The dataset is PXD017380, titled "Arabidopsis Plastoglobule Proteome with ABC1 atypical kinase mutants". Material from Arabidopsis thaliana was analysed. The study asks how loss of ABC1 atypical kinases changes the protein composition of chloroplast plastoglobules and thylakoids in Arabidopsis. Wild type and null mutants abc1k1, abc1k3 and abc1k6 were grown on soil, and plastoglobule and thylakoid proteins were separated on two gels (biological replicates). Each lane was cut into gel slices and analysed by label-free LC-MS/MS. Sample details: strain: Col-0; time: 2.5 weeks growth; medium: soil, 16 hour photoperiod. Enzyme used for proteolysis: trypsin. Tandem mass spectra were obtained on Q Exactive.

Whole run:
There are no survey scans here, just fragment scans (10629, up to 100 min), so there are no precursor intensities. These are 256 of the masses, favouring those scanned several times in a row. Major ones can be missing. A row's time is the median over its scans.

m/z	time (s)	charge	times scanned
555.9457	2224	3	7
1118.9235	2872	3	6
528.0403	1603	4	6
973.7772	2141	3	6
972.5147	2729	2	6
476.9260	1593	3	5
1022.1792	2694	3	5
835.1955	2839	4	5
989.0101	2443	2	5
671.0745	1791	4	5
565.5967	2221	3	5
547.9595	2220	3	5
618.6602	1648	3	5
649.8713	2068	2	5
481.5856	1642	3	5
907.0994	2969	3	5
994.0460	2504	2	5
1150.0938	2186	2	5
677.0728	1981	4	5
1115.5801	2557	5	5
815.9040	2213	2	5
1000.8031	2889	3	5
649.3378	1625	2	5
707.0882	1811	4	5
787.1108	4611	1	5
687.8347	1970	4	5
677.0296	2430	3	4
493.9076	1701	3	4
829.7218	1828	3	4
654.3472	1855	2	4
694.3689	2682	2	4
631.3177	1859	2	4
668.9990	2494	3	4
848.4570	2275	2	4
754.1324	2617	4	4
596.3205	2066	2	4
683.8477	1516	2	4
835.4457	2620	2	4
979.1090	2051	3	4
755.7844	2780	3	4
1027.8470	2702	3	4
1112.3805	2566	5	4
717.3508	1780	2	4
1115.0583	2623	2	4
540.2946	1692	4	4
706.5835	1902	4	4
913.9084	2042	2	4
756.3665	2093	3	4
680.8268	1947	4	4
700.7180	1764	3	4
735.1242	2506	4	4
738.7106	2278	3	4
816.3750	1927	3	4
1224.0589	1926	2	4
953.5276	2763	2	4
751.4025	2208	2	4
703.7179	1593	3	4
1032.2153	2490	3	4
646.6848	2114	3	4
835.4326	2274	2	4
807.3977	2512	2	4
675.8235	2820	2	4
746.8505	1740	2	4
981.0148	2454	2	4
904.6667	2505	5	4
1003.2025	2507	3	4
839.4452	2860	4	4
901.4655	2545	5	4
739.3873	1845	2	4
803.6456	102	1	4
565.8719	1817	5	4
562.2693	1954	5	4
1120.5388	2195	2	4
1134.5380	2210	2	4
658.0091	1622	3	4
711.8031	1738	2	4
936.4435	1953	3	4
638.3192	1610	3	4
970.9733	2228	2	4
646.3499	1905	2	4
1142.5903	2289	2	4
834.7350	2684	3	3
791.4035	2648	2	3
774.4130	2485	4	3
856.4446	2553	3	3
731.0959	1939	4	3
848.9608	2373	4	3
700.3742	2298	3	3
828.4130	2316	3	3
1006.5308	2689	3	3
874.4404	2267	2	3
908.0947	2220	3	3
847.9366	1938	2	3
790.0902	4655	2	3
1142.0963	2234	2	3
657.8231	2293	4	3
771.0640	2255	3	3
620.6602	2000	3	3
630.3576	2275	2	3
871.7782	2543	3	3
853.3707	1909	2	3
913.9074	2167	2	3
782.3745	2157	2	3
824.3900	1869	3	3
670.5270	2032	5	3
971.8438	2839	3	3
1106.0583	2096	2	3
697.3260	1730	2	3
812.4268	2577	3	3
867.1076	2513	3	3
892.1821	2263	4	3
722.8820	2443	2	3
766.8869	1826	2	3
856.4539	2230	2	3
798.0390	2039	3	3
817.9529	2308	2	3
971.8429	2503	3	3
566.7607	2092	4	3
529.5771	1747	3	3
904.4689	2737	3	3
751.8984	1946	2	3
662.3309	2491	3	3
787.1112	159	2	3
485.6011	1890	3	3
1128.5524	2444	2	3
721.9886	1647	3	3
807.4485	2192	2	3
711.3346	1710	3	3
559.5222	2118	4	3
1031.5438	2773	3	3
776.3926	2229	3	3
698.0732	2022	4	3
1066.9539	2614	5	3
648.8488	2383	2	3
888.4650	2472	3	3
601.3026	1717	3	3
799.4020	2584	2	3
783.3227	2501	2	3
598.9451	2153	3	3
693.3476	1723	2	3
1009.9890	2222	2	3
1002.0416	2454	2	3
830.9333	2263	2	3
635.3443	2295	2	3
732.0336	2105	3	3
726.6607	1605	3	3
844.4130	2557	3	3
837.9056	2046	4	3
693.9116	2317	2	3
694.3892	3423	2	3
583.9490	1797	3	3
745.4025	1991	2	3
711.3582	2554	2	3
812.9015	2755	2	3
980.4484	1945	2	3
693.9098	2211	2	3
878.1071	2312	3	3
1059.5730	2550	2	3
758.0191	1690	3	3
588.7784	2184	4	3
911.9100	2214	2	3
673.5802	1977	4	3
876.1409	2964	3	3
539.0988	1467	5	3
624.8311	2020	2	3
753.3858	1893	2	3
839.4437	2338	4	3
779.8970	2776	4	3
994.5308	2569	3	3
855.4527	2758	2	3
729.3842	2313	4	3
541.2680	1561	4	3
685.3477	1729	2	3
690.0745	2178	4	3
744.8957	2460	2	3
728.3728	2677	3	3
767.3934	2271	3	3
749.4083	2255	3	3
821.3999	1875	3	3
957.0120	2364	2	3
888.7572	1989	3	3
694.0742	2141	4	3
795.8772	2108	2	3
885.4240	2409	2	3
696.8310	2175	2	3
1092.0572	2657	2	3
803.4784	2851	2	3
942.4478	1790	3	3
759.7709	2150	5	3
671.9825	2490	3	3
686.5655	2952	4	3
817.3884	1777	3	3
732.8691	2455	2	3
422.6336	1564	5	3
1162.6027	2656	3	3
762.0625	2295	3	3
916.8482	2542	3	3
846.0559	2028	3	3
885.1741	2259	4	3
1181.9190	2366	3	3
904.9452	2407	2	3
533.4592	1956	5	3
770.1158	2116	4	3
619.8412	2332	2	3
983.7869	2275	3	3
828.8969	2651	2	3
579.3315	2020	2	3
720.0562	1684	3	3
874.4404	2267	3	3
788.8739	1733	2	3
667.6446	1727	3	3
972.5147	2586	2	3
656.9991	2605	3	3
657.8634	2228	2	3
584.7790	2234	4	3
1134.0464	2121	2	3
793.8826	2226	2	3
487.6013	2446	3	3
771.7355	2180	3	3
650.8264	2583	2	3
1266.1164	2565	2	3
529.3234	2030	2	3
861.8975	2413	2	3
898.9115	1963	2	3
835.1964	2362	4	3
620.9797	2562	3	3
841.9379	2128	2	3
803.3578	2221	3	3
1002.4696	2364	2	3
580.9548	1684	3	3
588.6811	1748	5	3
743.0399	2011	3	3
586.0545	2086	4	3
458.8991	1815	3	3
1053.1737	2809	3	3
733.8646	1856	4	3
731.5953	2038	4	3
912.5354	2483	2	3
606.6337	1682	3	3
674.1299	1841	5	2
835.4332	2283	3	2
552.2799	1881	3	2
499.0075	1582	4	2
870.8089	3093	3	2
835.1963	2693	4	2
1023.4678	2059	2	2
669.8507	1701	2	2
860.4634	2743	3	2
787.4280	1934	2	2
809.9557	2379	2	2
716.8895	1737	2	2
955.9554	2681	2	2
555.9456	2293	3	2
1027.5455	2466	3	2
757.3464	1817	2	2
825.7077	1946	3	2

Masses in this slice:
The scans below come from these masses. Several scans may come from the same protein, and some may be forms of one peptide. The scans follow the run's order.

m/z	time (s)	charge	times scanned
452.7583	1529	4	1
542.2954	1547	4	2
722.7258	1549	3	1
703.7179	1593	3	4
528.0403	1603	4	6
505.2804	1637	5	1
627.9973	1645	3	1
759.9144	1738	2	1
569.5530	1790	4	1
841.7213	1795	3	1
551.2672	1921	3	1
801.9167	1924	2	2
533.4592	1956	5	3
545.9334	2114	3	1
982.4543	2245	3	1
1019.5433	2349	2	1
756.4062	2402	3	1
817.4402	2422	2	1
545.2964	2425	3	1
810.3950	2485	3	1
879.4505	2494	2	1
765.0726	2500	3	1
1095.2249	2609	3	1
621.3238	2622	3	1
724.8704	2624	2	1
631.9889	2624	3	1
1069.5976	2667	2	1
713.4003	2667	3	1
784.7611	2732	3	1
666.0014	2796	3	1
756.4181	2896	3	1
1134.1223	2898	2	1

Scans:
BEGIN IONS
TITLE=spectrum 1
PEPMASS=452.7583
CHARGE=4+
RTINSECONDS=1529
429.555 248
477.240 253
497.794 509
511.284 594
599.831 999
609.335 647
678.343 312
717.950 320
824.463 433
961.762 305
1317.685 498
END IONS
Sequence: DKPVAVGFGISKPEHVK (probable, 90%)
Matched peaks: 497.794 y9++; 511.284 b5; 599.831 y11++; 609.335 y5; 824.463 y7

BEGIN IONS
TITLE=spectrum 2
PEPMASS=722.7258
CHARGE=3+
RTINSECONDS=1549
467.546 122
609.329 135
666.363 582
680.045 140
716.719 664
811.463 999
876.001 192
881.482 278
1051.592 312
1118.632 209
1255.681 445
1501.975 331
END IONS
Sequence: EATDKPVAVGFGISKPEH[Carbamidomethyl]VK (outside chance, 25%); alternatively EATDKPVAVGFGISK[Carbamidomethyl]PEHVK (outside chance, 5%)
Same sequence; the site is what is uncertain.
Matched peaks (first sequence): 666.363 y5; 716.719 parent-H2O+++; 811.463 y15++; 881.482 y7; 1051.592 y9; 1255.681 y11

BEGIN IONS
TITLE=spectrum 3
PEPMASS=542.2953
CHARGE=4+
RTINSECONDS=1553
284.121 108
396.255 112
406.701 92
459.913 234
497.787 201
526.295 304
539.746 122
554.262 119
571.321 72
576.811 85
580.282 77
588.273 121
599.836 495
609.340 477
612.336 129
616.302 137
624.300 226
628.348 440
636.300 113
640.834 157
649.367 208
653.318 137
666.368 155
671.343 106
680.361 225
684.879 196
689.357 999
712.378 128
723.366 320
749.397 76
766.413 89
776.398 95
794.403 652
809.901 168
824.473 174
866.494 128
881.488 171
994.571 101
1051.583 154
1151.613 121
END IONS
Sequence: EATDKPVAVGFGISK[Carbamidomethyl]PEHVK (outside chance, 35%)
Matched peaks: 284.121 b3-H2O; 497.787 y8++; 526.295 y9++; 599.836 y10++; 609.340 y5; 624.300 b6-H2O; 628.348 y11++; 723.366 b7-H2O; 794.403 b8-H2O; 866.494 y16-H2O++; 881.488 y7; 994.571 y8; 1051.583 y9

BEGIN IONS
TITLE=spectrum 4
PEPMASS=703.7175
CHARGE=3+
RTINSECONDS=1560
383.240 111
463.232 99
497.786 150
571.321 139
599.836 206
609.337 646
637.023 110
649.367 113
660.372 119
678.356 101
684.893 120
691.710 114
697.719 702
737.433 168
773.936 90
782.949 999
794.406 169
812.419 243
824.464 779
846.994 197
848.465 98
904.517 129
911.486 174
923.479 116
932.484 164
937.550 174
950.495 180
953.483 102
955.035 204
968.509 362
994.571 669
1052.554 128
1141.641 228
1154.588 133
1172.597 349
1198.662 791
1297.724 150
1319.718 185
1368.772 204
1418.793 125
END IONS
Against scan 1, this peptide measures about 301.13 Da heavier. The peaks in common include that scan's y5, y7, y9++ and y11++. Shifted by that mass: that scan's b5 to 812.419 (b8 here).
Sequence: EATDKPVAVGFGISKPEHVK (secure, 99%)
Matched peaks: 383.240 y3; 463.232 int(PEHV); 497.786 y9++; 571.321 y10++; 599.836 y11++; 609.337 y5; 637.023 y18+++; 649.367 y12++; 684.893 y13++; 697.719 parent-H2O+++; 737.433 y6; 773.936 y15-H2O++; 782.949 y15++; 794.406 b8-H2O; 812.419 b8; 824.464 y7; 846.994 y16++; 904.517 y17++; 911.486 b9; 923.479 b18-H2O++; 932.484 b18++; 937.550 y8; 950.495 b10-H2O; 955.035 y18++; 968.509 b10; 994.571 y9; 1141.641 y10; 1154.588 b12-H2O; 1172.597 b12; 1198.662 y11; 1297.724 y12; 1368.772 y13

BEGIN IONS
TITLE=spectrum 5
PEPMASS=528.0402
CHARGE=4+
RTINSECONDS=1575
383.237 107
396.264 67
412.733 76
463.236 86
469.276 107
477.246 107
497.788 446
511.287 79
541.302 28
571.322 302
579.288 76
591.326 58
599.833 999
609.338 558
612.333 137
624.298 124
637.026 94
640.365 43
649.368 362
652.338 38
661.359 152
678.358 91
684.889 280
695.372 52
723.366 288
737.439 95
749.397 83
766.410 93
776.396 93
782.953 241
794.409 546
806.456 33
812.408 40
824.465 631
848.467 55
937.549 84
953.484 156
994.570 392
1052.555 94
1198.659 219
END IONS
Same neutral mass as scan 4, at another charge and at about the same time. The peaks in common include scan 4's y9++, y10++, y11, y11++, y12++, y13++, y15++ and y18+++.
Sequence: EATDKPVAVGFGISKPEHVK (secure, 99%)
Matched peaks: 383.237 y3; 396.264 int(KPVA); 412.733 y7++; 469.276 y8++; 497.788 y9++; 571.322 y10++; 591.326 y5-H2O; 599.833 y11++; 609.338 y5; 624.298 b6-H2O; 637.026 y18+++; 640.365 y12-H2O++; 649.368 y12++; 684.889 y13++; 723.366 b7-H2O; 737.439 y6; 782.953 y15++; 794.409 b8-H2O; 806.456 y7-H2O; 812.408 b8; 824.465 y7; 937.549 y8; 994.570 y9; 1198.659 y11

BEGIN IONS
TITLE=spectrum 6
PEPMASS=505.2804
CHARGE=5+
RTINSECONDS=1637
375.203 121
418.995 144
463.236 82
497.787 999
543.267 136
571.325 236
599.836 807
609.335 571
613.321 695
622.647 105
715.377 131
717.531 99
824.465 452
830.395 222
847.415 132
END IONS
Sequence: DIK[Carbamidomethyl]EATDKPVAVGFGISKPEHVK (outside chance, 15%); alternatively [Carbamidomethyl]-DIKEATDKPVAVGFGISKPEHVK (outside chance, 15%)
Same sequence; the site is what is uncertain.
Matched peaks (first sequence): 375.203 int(AVGF); 497.787 y9++; 543.267 b4; 571.325 y10++; 599.836 y11++; 609.335 y5; 613.321 b11++; 824.465 y7; 830.395 b7

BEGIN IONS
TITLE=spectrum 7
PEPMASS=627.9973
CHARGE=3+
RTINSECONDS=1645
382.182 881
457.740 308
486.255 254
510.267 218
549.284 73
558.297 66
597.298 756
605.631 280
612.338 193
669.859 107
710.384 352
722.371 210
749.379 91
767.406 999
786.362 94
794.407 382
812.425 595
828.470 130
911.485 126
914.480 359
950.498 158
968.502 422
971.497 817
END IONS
Compared with scan 4, the neutral mass is about 227.16 Da lighter. The peaks in common include scan 4's b8, b9 and b10. Shifted by that mass: that scan's y6 to 510.267 (y4 here), y7 to 597.298 (y5 here), y8 to 710.384 (y6 here), y9 to 767.406 (y7 here), y10 to 914.480 (y8 here).
Sequence: EATDKPVAVGFGISKPEH (probable, 90%)
Matched peaks: 457.740 y8++; 486.255 y9++; 510.267 y4; 549.284 b11-H2O++; 558.297 b11++; 597.298 y5; 710.384 y6; 767.406 y7; 794.407 b8-H2O; 812.425 b8; 911.485 b9; 914.480 y8; 950.498 b10-H2O; 968.502 b10; 971.497 y9

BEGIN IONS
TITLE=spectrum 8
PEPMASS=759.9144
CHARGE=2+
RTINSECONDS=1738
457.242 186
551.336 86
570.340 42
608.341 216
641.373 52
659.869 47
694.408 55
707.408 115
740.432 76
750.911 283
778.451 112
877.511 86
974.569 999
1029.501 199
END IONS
Relative to scan 4, this peptide measures about 590.32 Da lighter. Shifted by that mass, divided by the ion's charge: scan 4's y11 to 608.341 (y6 here), y12 to 707.408 (y7 here), y13 to 778.451 (y8 here), y18++ to 659.869 (y13++ here).
Sequence: EATDKPVAVGFGISK (probable, 90%)
Matched peaks: 608.341 y6; 659.869 y13++; 707.408 y7; 750.911 parent-H2O++; 778.451 y8; 877.511 y9; 974.569 y10

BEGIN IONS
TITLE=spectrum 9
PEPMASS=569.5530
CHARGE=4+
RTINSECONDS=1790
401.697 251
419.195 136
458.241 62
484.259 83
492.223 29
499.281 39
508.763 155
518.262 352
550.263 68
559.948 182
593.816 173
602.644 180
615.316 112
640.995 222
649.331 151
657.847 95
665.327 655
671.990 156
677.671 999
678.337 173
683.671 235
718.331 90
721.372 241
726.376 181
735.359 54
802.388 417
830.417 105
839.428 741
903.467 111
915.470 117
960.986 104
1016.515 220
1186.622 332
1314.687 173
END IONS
Sequence: LLQDKPEHQGLTLHFVEDR (secure, 99%)
Matched peaks: 401.697 y6++; 419.195 y3; 458.241 y7++; 492.223 int(PEHQ); 508.763 y8++; 518.262 y4; 559.948 y14+++; 593.816 y10++; 602.644 y15+++; 640.995 y16+++; 649.331 y11-NH3++; 657.847 y11++; 665.327 y5; 683.671 y17+++; 721.372 y18+++; 726.376 y12++; 802.388 y6; 830.417 y14-H2O++; 839.428 y14++; 903.467 y15++; 915.470 y7; 960.986 y16++; 1016.515 y8; 1186.622 y10; 1314.687 y11

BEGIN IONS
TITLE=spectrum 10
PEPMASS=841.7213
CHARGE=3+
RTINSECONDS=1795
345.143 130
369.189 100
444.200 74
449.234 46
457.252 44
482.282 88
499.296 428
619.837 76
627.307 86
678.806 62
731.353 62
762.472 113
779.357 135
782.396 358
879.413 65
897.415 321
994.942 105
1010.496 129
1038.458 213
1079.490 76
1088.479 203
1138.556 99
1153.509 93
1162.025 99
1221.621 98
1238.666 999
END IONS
Sequence: VTFTSTEEASNAM[Oxidation]QLDGQDLHGR (probable, 90%)
Matched peaks: 449.234 b4; 482.282 y4; 779.357 y14++; 782.396 y7; 897.415 y8; 1010.496 y9; 1079.490 y20-H2O++; 1088.479 y20++; 1138.556 y10; 1153.509 y21-NH3++; 1162.025 y21++

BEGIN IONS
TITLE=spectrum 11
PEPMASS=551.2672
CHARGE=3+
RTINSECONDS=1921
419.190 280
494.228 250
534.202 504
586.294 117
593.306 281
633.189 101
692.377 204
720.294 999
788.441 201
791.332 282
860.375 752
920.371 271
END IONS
Sequence: FKPVIM[Oxidation]EAWDEDR (probable, 90%)
Matched peaks: 419.190 y3; 534.202 y8++; 720.294 y5; 791.332 y6; 920.371 y7

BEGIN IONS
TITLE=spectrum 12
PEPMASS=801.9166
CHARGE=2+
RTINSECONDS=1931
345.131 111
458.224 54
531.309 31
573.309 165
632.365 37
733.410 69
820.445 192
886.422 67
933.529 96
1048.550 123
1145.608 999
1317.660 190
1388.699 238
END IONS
Sequence: ITAGDPDLSTTAEALK (secure, 99%)
Matched peaks: 458.224 b5; 531.309 y5; 573.309 y11++; 632.365 y6; 733.410 y7; 820.445 y8; 933.529 y9; 1048.550 y10; 1145.608 y11; 1317.660 y13; 1388.699 y14

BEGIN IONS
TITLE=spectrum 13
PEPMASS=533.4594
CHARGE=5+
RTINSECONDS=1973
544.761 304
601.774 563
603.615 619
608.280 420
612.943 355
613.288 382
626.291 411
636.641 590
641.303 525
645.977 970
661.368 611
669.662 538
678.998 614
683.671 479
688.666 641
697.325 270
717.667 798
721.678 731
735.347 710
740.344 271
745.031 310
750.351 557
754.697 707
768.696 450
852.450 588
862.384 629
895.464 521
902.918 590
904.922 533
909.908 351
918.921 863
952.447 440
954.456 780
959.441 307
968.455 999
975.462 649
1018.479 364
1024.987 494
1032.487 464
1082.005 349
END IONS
Sequence: no reliable match

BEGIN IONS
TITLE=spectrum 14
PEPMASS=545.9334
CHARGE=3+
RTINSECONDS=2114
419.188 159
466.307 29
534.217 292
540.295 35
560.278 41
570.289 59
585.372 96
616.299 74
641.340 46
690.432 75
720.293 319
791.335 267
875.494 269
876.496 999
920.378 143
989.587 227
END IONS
Against scan 11, the neutral mass is about 16.00 Da lighter. Recurring here: scan 11's y3, y5, y6 and y7.
Sequence: FKPVIMEAWDEDR (secure, 99%)
Matched peaks: 419.188 y3; 534.217 y4; 585.372 b5; 720.293 y5; 791.335 y6; 920.378 y7

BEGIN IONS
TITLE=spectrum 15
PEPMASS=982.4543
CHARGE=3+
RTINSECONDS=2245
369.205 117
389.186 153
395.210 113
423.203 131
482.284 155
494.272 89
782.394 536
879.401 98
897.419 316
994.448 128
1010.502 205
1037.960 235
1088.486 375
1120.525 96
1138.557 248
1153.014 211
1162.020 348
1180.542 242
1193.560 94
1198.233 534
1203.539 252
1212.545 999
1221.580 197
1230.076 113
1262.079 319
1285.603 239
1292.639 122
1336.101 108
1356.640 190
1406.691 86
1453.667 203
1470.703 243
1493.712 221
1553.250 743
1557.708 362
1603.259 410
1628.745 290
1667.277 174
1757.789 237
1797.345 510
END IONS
Against scan 10, the neutral mass is about 422.20 Da heavier. Shared peaks include that scan's y4, y7, y8, y9, y10, y20++ and y21++.
Sequence: GFAFVTFTSTEEASNAM[Oxidation]QLDGQDLHGR (secure, 99%)
Matched peaks: 369.205 y3; 389.186 int(M[Oxidation]QL); 395.210 a4; 423.203 b4; 482.284 y4; 782.394 y7; 879.401 y16++; 897.419 y8; 994.448 y18++; 1010.502 y9; 1037.960 y19++; 1088.486 y20++; 1138.557 y10; 1153.014 y21-H2O++; 1162.020 y21++; 1180.542 y22-CH4SO++; 1203.539 y22-H2O++; 1212.545 y22++; 1230.076 y23-CH4SO++; 1262.079 y23++; 1285.603 y11; 1292.639 y12-CH4SO; 1356.640 y12; 1406.691 y13-CH4SO; 1453.667 y13-NH3; 1470.703 y13; 1493.712 y14-CH4SO; 1557.708 y14; 1628.745 y15; 1757.789 y16

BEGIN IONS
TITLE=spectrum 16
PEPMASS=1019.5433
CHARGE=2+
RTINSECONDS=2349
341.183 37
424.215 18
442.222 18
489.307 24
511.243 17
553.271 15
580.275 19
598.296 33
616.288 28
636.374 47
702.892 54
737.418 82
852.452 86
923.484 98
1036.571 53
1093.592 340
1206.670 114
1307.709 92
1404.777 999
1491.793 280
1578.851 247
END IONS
Sequence: ASLSTSSPTLGLADTFTQLK (secure, 99%)
Matched peaks: 341.183 b4-H2O; 442.222 b5-H2O; 489.307 y4; 616.288 b7-H2O; 636.374 y5; 702.892 y13++; 737.418 y6; 852.452 y7; 923.484 y8; 1036.571 y9; 1093.592 y10; 1206.670 y11; 1307.709 y12; 1404.777 y13; 1491.793 y14; 1578.851 y15

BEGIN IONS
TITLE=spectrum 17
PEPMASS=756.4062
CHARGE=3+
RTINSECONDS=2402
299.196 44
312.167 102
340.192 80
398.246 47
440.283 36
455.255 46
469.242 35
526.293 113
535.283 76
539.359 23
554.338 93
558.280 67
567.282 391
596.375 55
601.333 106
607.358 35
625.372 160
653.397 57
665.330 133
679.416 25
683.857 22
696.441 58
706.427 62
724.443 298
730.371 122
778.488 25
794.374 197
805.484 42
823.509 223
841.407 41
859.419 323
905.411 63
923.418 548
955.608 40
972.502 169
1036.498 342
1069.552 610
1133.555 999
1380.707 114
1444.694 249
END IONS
Sequence: AVGVQGLVVPDVPLEETEM[Oxidation]LR (probable, 90%)
Matched peaks: 455.255 b5; 535.283 y9-CH4SO++; 558.280 y9-H2O++; 567.282 y9++; 601.333 y5-CH4SO; 607.358 b7-H2O; 625.372 b7; 665.330 y5; 696.441 a8; 706.427 b8-H2O; 724.443 b8; 730.371 y6-CH4SO; 794.374 y6; 805.484 b9-H2O; 823.509 b9; 859.419 y7-CH4SO; 905.411 y7-H2O; 923.418 y7; 972.502 y8-CH4SO; 1036.498 y8; 1069.552 y9-CH4SO; 1133.555 y9; 1380.707 y12-CH4SO; 1444.694 y12

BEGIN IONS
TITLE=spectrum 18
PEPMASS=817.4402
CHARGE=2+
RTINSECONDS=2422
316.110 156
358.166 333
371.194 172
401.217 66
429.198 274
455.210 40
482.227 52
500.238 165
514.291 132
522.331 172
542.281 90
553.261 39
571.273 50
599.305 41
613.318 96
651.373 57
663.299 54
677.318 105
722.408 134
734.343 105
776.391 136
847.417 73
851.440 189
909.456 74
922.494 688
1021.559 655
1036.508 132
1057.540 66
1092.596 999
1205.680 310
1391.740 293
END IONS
Sequence: LEDALAVAEAEYLVK (secure, 99%)
Matched peaks: 358.166 b3; 371.194 int(DALA); 429.198 b4; 514.291 a5; 522.331 y4; 542.281 b5; 613.318 b6; 651.373 y5; 722.408 y6; 851.440 y7; 922.494 y8; 1021.559 y9; 1092.596 y10; 1205.680 y11; 1391.740 y13

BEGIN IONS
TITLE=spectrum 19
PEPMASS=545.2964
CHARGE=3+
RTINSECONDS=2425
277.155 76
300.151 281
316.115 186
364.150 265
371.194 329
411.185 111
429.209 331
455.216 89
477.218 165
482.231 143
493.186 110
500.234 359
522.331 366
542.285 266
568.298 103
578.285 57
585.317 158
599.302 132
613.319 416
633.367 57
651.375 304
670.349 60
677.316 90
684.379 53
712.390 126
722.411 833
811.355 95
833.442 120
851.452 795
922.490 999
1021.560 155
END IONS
The same neutral mass as scan 18, at another charge and at about the same time. Shared peaks include scan 18's b5, b6, y4, y5, y6, y7, y8 and y9.
Sequence: LEDALAVAEAEYLVK (secure, 99%)
Matched peaks: 277.155 int(YL); 316.115 int(EDA); 364.150 int(AEY); 371.194 int(DALA); 411.185 b4-H2O; 522.331 y4; 542.285 b5; 613.319 b6; 633.367 y5-H2O; 651.375 y5; 712.390 b7; 722.411 y6; 833.442 y7-H2O; 851.452 y7; 922.490 y8; 1021.560 y9

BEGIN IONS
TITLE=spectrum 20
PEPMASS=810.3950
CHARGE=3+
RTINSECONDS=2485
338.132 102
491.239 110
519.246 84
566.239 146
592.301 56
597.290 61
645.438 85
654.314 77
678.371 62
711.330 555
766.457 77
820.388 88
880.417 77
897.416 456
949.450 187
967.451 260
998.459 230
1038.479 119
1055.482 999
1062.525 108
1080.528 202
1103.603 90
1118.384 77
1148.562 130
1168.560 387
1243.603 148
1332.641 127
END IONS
Sequence: EPELDKWSLYLGTWGYNTEK (probable, 90%)
Matched peaks: 338.132 b3-H2O; 491.239 y4; 519.246 y9-H2O++; 566.239 b5-H2O; 654.314 y5; 711.330 y6; 880.417 b7-H2O; 897.416 y7; 967.451 b8-H2O; 998.459 y8; 1055.482 y9; 1080.528 b9-H2O; 1168.560 y10; 1243.603 b10-H2O

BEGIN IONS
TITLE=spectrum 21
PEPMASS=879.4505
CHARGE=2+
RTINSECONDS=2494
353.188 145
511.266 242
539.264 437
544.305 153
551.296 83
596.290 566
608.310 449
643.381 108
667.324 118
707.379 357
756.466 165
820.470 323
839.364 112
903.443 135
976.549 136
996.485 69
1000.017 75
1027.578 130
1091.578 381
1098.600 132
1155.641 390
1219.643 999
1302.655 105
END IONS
Sequence: [Gln->pyro-Glu]-QIAGWGADGVIVGSAM[Oxidation]VK (secure, 99%)
Matched peaks: 353.188 b4; 511.266 a5; 539.264 b5; 551.296 y5; 596.290 b6; 608.310 y6; 643.381 y7-CH4SO; 667.324 b7; 707.379 y7; 756.466 y8-CH4SO; 820.470 y8; 839.364 b9; 976.549 y10; 1027.578 y11-CH4SO; 1091.578 y11; 1155.641 y13-CH4SO; 1219.643 y13

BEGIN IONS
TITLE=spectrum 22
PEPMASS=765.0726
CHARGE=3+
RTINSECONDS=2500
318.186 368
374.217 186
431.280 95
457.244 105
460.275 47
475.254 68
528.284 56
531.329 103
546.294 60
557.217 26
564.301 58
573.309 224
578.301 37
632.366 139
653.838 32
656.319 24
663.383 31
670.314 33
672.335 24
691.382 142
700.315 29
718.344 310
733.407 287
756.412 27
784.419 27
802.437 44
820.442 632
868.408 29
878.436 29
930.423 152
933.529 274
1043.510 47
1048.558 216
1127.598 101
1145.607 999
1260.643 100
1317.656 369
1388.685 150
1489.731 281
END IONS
Relative to scan 12, this peptide measures about 690.38 Da heavier. Recurring here: that scan's y7, y8, y9, y10, y11, y11++, y13 and y14.
Sequence: VAFIPYITAGDPDLSTTAEALK (secure, 99%)
Matched peaks: 318.186 b3; 460.275 y4; 475.254 int(PYIT); 546.294 int(PYITA); 564.301 y11-H2O++; 573.309 y11++; 632.366 y6; 663.383 a6; 691.382 b6; 733.407 y7; 802.437 y8-H2O; 820.442 y8; 933.529 y9; 1048.558 y10; 1127.598 y11-H2O; 1145.607 y11; 1260.643 y12; 1317.656 y13; 1388.685 y14; 1489.731 y15

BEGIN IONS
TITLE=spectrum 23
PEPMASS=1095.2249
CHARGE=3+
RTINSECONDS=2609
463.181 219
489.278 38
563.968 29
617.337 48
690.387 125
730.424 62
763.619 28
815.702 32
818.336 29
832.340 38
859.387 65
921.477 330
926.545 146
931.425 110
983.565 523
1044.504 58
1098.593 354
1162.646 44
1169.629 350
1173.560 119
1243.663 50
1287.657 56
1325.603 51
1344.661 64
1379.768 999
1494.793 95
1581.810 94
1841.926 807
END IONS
Sequence: VLDAC[Carbamidomethyl]GSDIIELGVPYSDPLADGPVIQAAATR (probable, 90%)
Matched peaks: 463.181 int(PYSD); 489.278 y5; 617.337 y6; 690.387 y14++; 730.424 y7; 818.336 b8; 921.477 y18++; 926.545 y9; 931.425 b9; 983.565 y10; 1044.504 b10; 1098.593 y11; 1169.629 y12; 1379.768 y14; 1494.793 y15; 1841.926 y18

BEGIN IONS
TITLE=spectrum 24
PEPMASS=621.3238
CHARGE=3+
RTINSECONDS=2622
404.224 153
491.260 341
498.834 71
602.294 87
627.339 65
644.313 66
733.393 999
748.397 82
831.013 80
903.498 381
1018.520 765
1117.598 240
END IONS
Sequence: SSVAEGLTVDGILESWAK (probable, 90%)
Matched peaks: 404.224 y3; 491.260 y4; 602.294 y5-H2O; 644.313 b7; 733.393 y6; 903.498 y8; 1018.520 y9; 1117.598 y10

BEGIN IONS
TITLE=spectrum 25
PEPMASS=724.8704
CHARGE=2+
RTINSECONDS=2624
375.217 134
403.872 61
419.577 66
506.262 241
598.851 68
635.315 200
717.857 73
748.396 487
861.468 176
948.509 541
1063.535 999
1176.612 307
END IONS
Sequence: GTNLDSILEMLDK (secure, 99%)
Matched peaks: 375.217 y3; 506.262 y4; 635.315 y5; 748.396 y6; 861.468 y7; 948.509 y8; 1063.535 y9; 1176.612 y10

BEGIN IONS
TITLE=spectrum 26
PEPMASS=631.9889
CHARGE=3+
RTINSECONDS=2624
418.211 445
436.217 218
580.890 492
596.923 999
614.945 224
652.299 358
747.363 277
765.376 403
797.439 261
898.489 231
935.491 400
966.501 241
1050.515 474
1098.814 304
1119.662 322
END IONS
Sequence: SSVAEGLTVDGILESW[Dioxidation]AK (uncertain, 40%)
Matched peaks: 418.211 y3-H2O; 436.217 y3; 652.299 y5; 747.363 y6-H2O; 765.376 y6; 935.491 y8; 1050.515 y9

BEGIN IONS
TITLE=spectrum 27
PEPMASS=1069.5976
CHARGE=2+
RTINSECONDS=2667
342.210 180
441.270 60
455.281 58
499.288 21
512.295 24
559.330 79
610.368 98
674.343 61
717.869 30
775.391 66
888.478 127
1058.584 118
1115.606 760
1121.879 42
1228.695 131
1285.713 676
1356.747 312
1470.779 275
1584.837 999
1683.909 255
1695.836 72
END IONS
Sequence: LDILVNNAGIGGIITDAEALR (secure, 99%)
Matched peaks: 342.210 y3-NH3; 441.270 int(DILV); 455.281 b4; 559.330 y5; 674.343 y6; 775.391 y7; 888.478 y8; 1058.584 y10; 1115.606 y11; 1228.695 y12; 1285.713 y13; 1356.747 y14; 1470.779 y15; 1584.837 y16; 1683.909 y17

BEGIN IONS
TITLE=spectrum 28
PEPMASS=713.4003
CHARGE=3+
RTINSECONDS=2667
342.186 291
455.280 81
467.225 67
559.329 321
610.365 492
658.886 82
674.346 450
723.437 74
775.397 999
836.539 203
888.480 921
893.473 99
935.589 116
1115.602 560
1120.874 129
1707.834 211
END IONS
The same neutral mass as scan 27, in a different charge state and at about the same time. The peaks in common include that scan's b4, y5, y6, y7, y8 and y11.
Sequence: LDILVNNAGIGGIITDAEALR (probable, 90%)
Matched peaks: 455.280 b4; 559.329 y5; 674.346 y6; 775.397 y7; 888.480 y8; 893.473 b9-NH3; 1115.602 y11

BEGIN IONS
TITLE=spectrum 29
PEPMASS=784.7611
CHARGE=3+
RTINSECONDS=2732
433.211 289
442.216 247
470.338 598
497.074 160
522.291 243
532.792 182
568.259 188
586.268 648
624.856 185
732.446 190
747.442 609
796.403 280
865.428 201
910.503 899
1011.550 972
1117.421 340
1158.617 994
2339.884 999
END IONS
Sequence: VVPQISC[Carbamidomethyl]PISLFTYYNPILK (probable, 90%)
Matched peaks: 470.338 y4; 586.268 int(PQISC[Carbamidomethyl]); 747.442 y6; 910.503 y7; 1011.550 y8; 1158.617 y9

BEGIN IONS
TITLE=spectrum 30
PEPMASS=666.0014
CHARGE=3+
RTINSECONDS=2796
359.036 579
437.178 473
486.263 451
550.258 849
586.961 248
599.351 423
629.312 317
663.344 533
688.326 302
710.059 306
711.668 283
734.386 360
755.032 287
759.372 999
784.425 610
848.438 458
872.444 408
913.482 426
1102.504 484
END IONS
Sequence: NPLSFEALFENALLM[Oxidation]DR (secure, 99%)
Matched peaks: 437.178 y3; 486.263 y4-CH4SO; 550.258 y4; 599.351 y5-CH4SO; 663.344 y5; 688.326 b6; 734.386 y6; 759.372 b7; 784.425 y7-CH4SO; 848.438 y7; 872.444 b8

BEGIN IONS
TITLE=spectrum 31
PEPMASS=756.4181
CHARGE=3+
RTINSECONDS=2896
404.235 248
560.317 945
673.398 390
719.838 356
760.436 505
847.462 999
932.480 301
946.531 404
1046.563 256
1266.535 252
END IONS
Sequence: LIVDASEGFIYLVSSIGVTGAR (probable, 90%)
Matched peaks: 560.317 y6; 673.398 y7; 760.436 y8; 847.462 y9; 932.480 b9; 946.531 y10

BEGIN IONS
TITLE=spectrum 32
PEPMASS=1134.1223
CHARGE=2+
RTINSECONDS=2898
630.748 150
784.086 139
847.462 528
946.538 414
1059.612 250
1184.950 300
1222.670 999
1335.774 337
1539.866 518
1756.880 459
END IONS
Sequence: LIVDASEGFIYLVSSIGVTGAR (probable, 90%)
Matched peaks: 847.462 y9; 946.538 y10; 1059.612 y11; 1222.670 y12; 1335.774 y13; 1539.866 y15

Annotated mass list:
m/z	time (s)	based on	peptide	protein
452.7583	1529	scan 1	DKPVAVGFGISKPEHVK	TSA1
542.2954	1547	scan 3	EATDKPVAVGFGISK[Carbamidomethyl]PEHVK (only a guess)	TSA1, if the peptide is right
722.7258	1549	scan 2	EATDKPVAVGFGISKPEH[Carbamidomethyl]VK (only a guess)	TSA1, if the peptide is right
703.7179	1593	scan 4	EATDKPVAVGFGISKPEHVK	TSA1
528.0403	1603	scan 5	EATDKPVAVGFGISKPEHVK	TSA1
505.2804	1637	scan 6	DIK[Carbamidomethyl]EATDKPVAVGFGISKPEHVK (only a guess)	TSA1, if the peptide is right
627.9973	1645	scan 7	EATDKPVAVGFGISKPEH	TSA1
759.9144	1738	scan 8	EATDKPVAVGFGISK	TSA1
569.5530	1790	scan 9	LLQDKPEHQGLTLHFVEDR	Ribosomal RNA small subunit methyltransferase G (A0A178W200)
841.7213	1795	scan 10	VTFTSTEEASNAM[Oxidation]QLDGQDLHGR	RBG5
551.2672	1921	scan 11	FKPVIM[Oxidation]EAWDEDR	Ribosomal RNA small subunit methyltransferase G (A0A178W200)
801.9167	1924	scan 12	ITAGDPDLSTTAEALK	TSA1
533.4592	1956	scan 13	not assigned	-
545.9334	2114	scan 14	FKPVIMEAWDEDR	Ribosomal RNA small subunit methyltransferase G (A0A178W200)
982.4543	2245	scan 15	GFAFVTFTSTEEASNAM[Oxidation]QLDGQDLHGR	RBG5
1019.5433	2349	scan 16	ASLSTSSPTLGLADTFTQLK	TSA1
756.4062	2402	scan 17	AVGVQGLVVPDVPLEETEM[Oxidation]LR	TSA1
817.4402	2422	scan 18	LEDALAVAEAEYLVK	SG1
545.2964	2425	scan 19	LEDALAVAEAEYLVK	SG1
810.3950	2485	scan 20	EPELDKWSLYLGTWGYNTEK	Ribosomal RNA small subunit methyltransferase G (A0A178W200)
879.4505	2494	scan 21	[Gln->pyro-Glu]-QIAGWGADGVIVGSAM[Oxidation]VK	TSA1
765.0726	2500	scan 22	VAFIPYITAGDPDLSTTAEALK	TSA1
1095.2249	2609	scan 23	VLDAC[Carbamidomethyl]GSDIIELGVPYSDPLADGPVIQAAATR	TSA1
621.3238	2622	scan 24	SSVAEGLTVDGILESWAK	Ribosomal RNA small subunit methyltransferase G (A0A178W200)
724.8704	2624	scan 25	GTNLDSILEMLDK	TSA1
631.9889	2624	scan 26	SSVAEGLTVDGILESW[Dioxidation]AK (only a guess)	Ribosomal RNA small subunit methyltransferase G (A0A178W200), if the peptide is right
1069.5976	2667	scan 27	LDILVNNAGIGGIITDAEALR	SDR1
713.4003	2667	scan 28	LDILVNNAGIGGIITDAEALR	SDR1
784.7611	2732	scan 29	VVPQISC[Carbamidomethyl]PISLFTYYNPILK	TSA1
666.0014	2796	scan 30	NPLSFEALFENALLM[Oxidation]DR	SG1
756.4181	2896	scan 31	LIVDASEGFIYLVSSIGVTGAR	TSA1
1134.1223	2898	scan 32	LIVDASEGFIYLVSSIGVTGAR	TSA1

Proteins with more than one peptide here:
- Scans 1, 4, 5, 7, 8, 12, 16, 17, 21, 22, 23, 25, 29, 31 and 32: 13 peptides of Tryptophan synthase alpha chain, chloroplastic (TSA1, Q42529). These scans cover residues 40-59, 64-117, 122-154, 166-186, 211-232 and 248-285 of its 312 residues. Scans 2, 3 and 6 may belong here too.
- Scans 9, 11, 14, 20 and 24: 4 peptides of Ribosomal RNA small subunit methyltransferase G (At2g45990, A0A178W200). These scans cover residues 82-112, 197-215 and 225-244 of its 268 residues. Scan 26 may belong here too.
- Scans 10 and 15: 2 peptides of Glycine-rich RNA-binding protein 5, mitochondrial (RBG5, Q9C909). These scans cover residues 76-102 of its 289 residues.
- Scans 18, 19 and 30: 2 peptides of protein SLOW GREEN 1, chloroplastic (SG1, Q9LS48). These scans cover residues 182-198 and 209-223 of its 316 residues.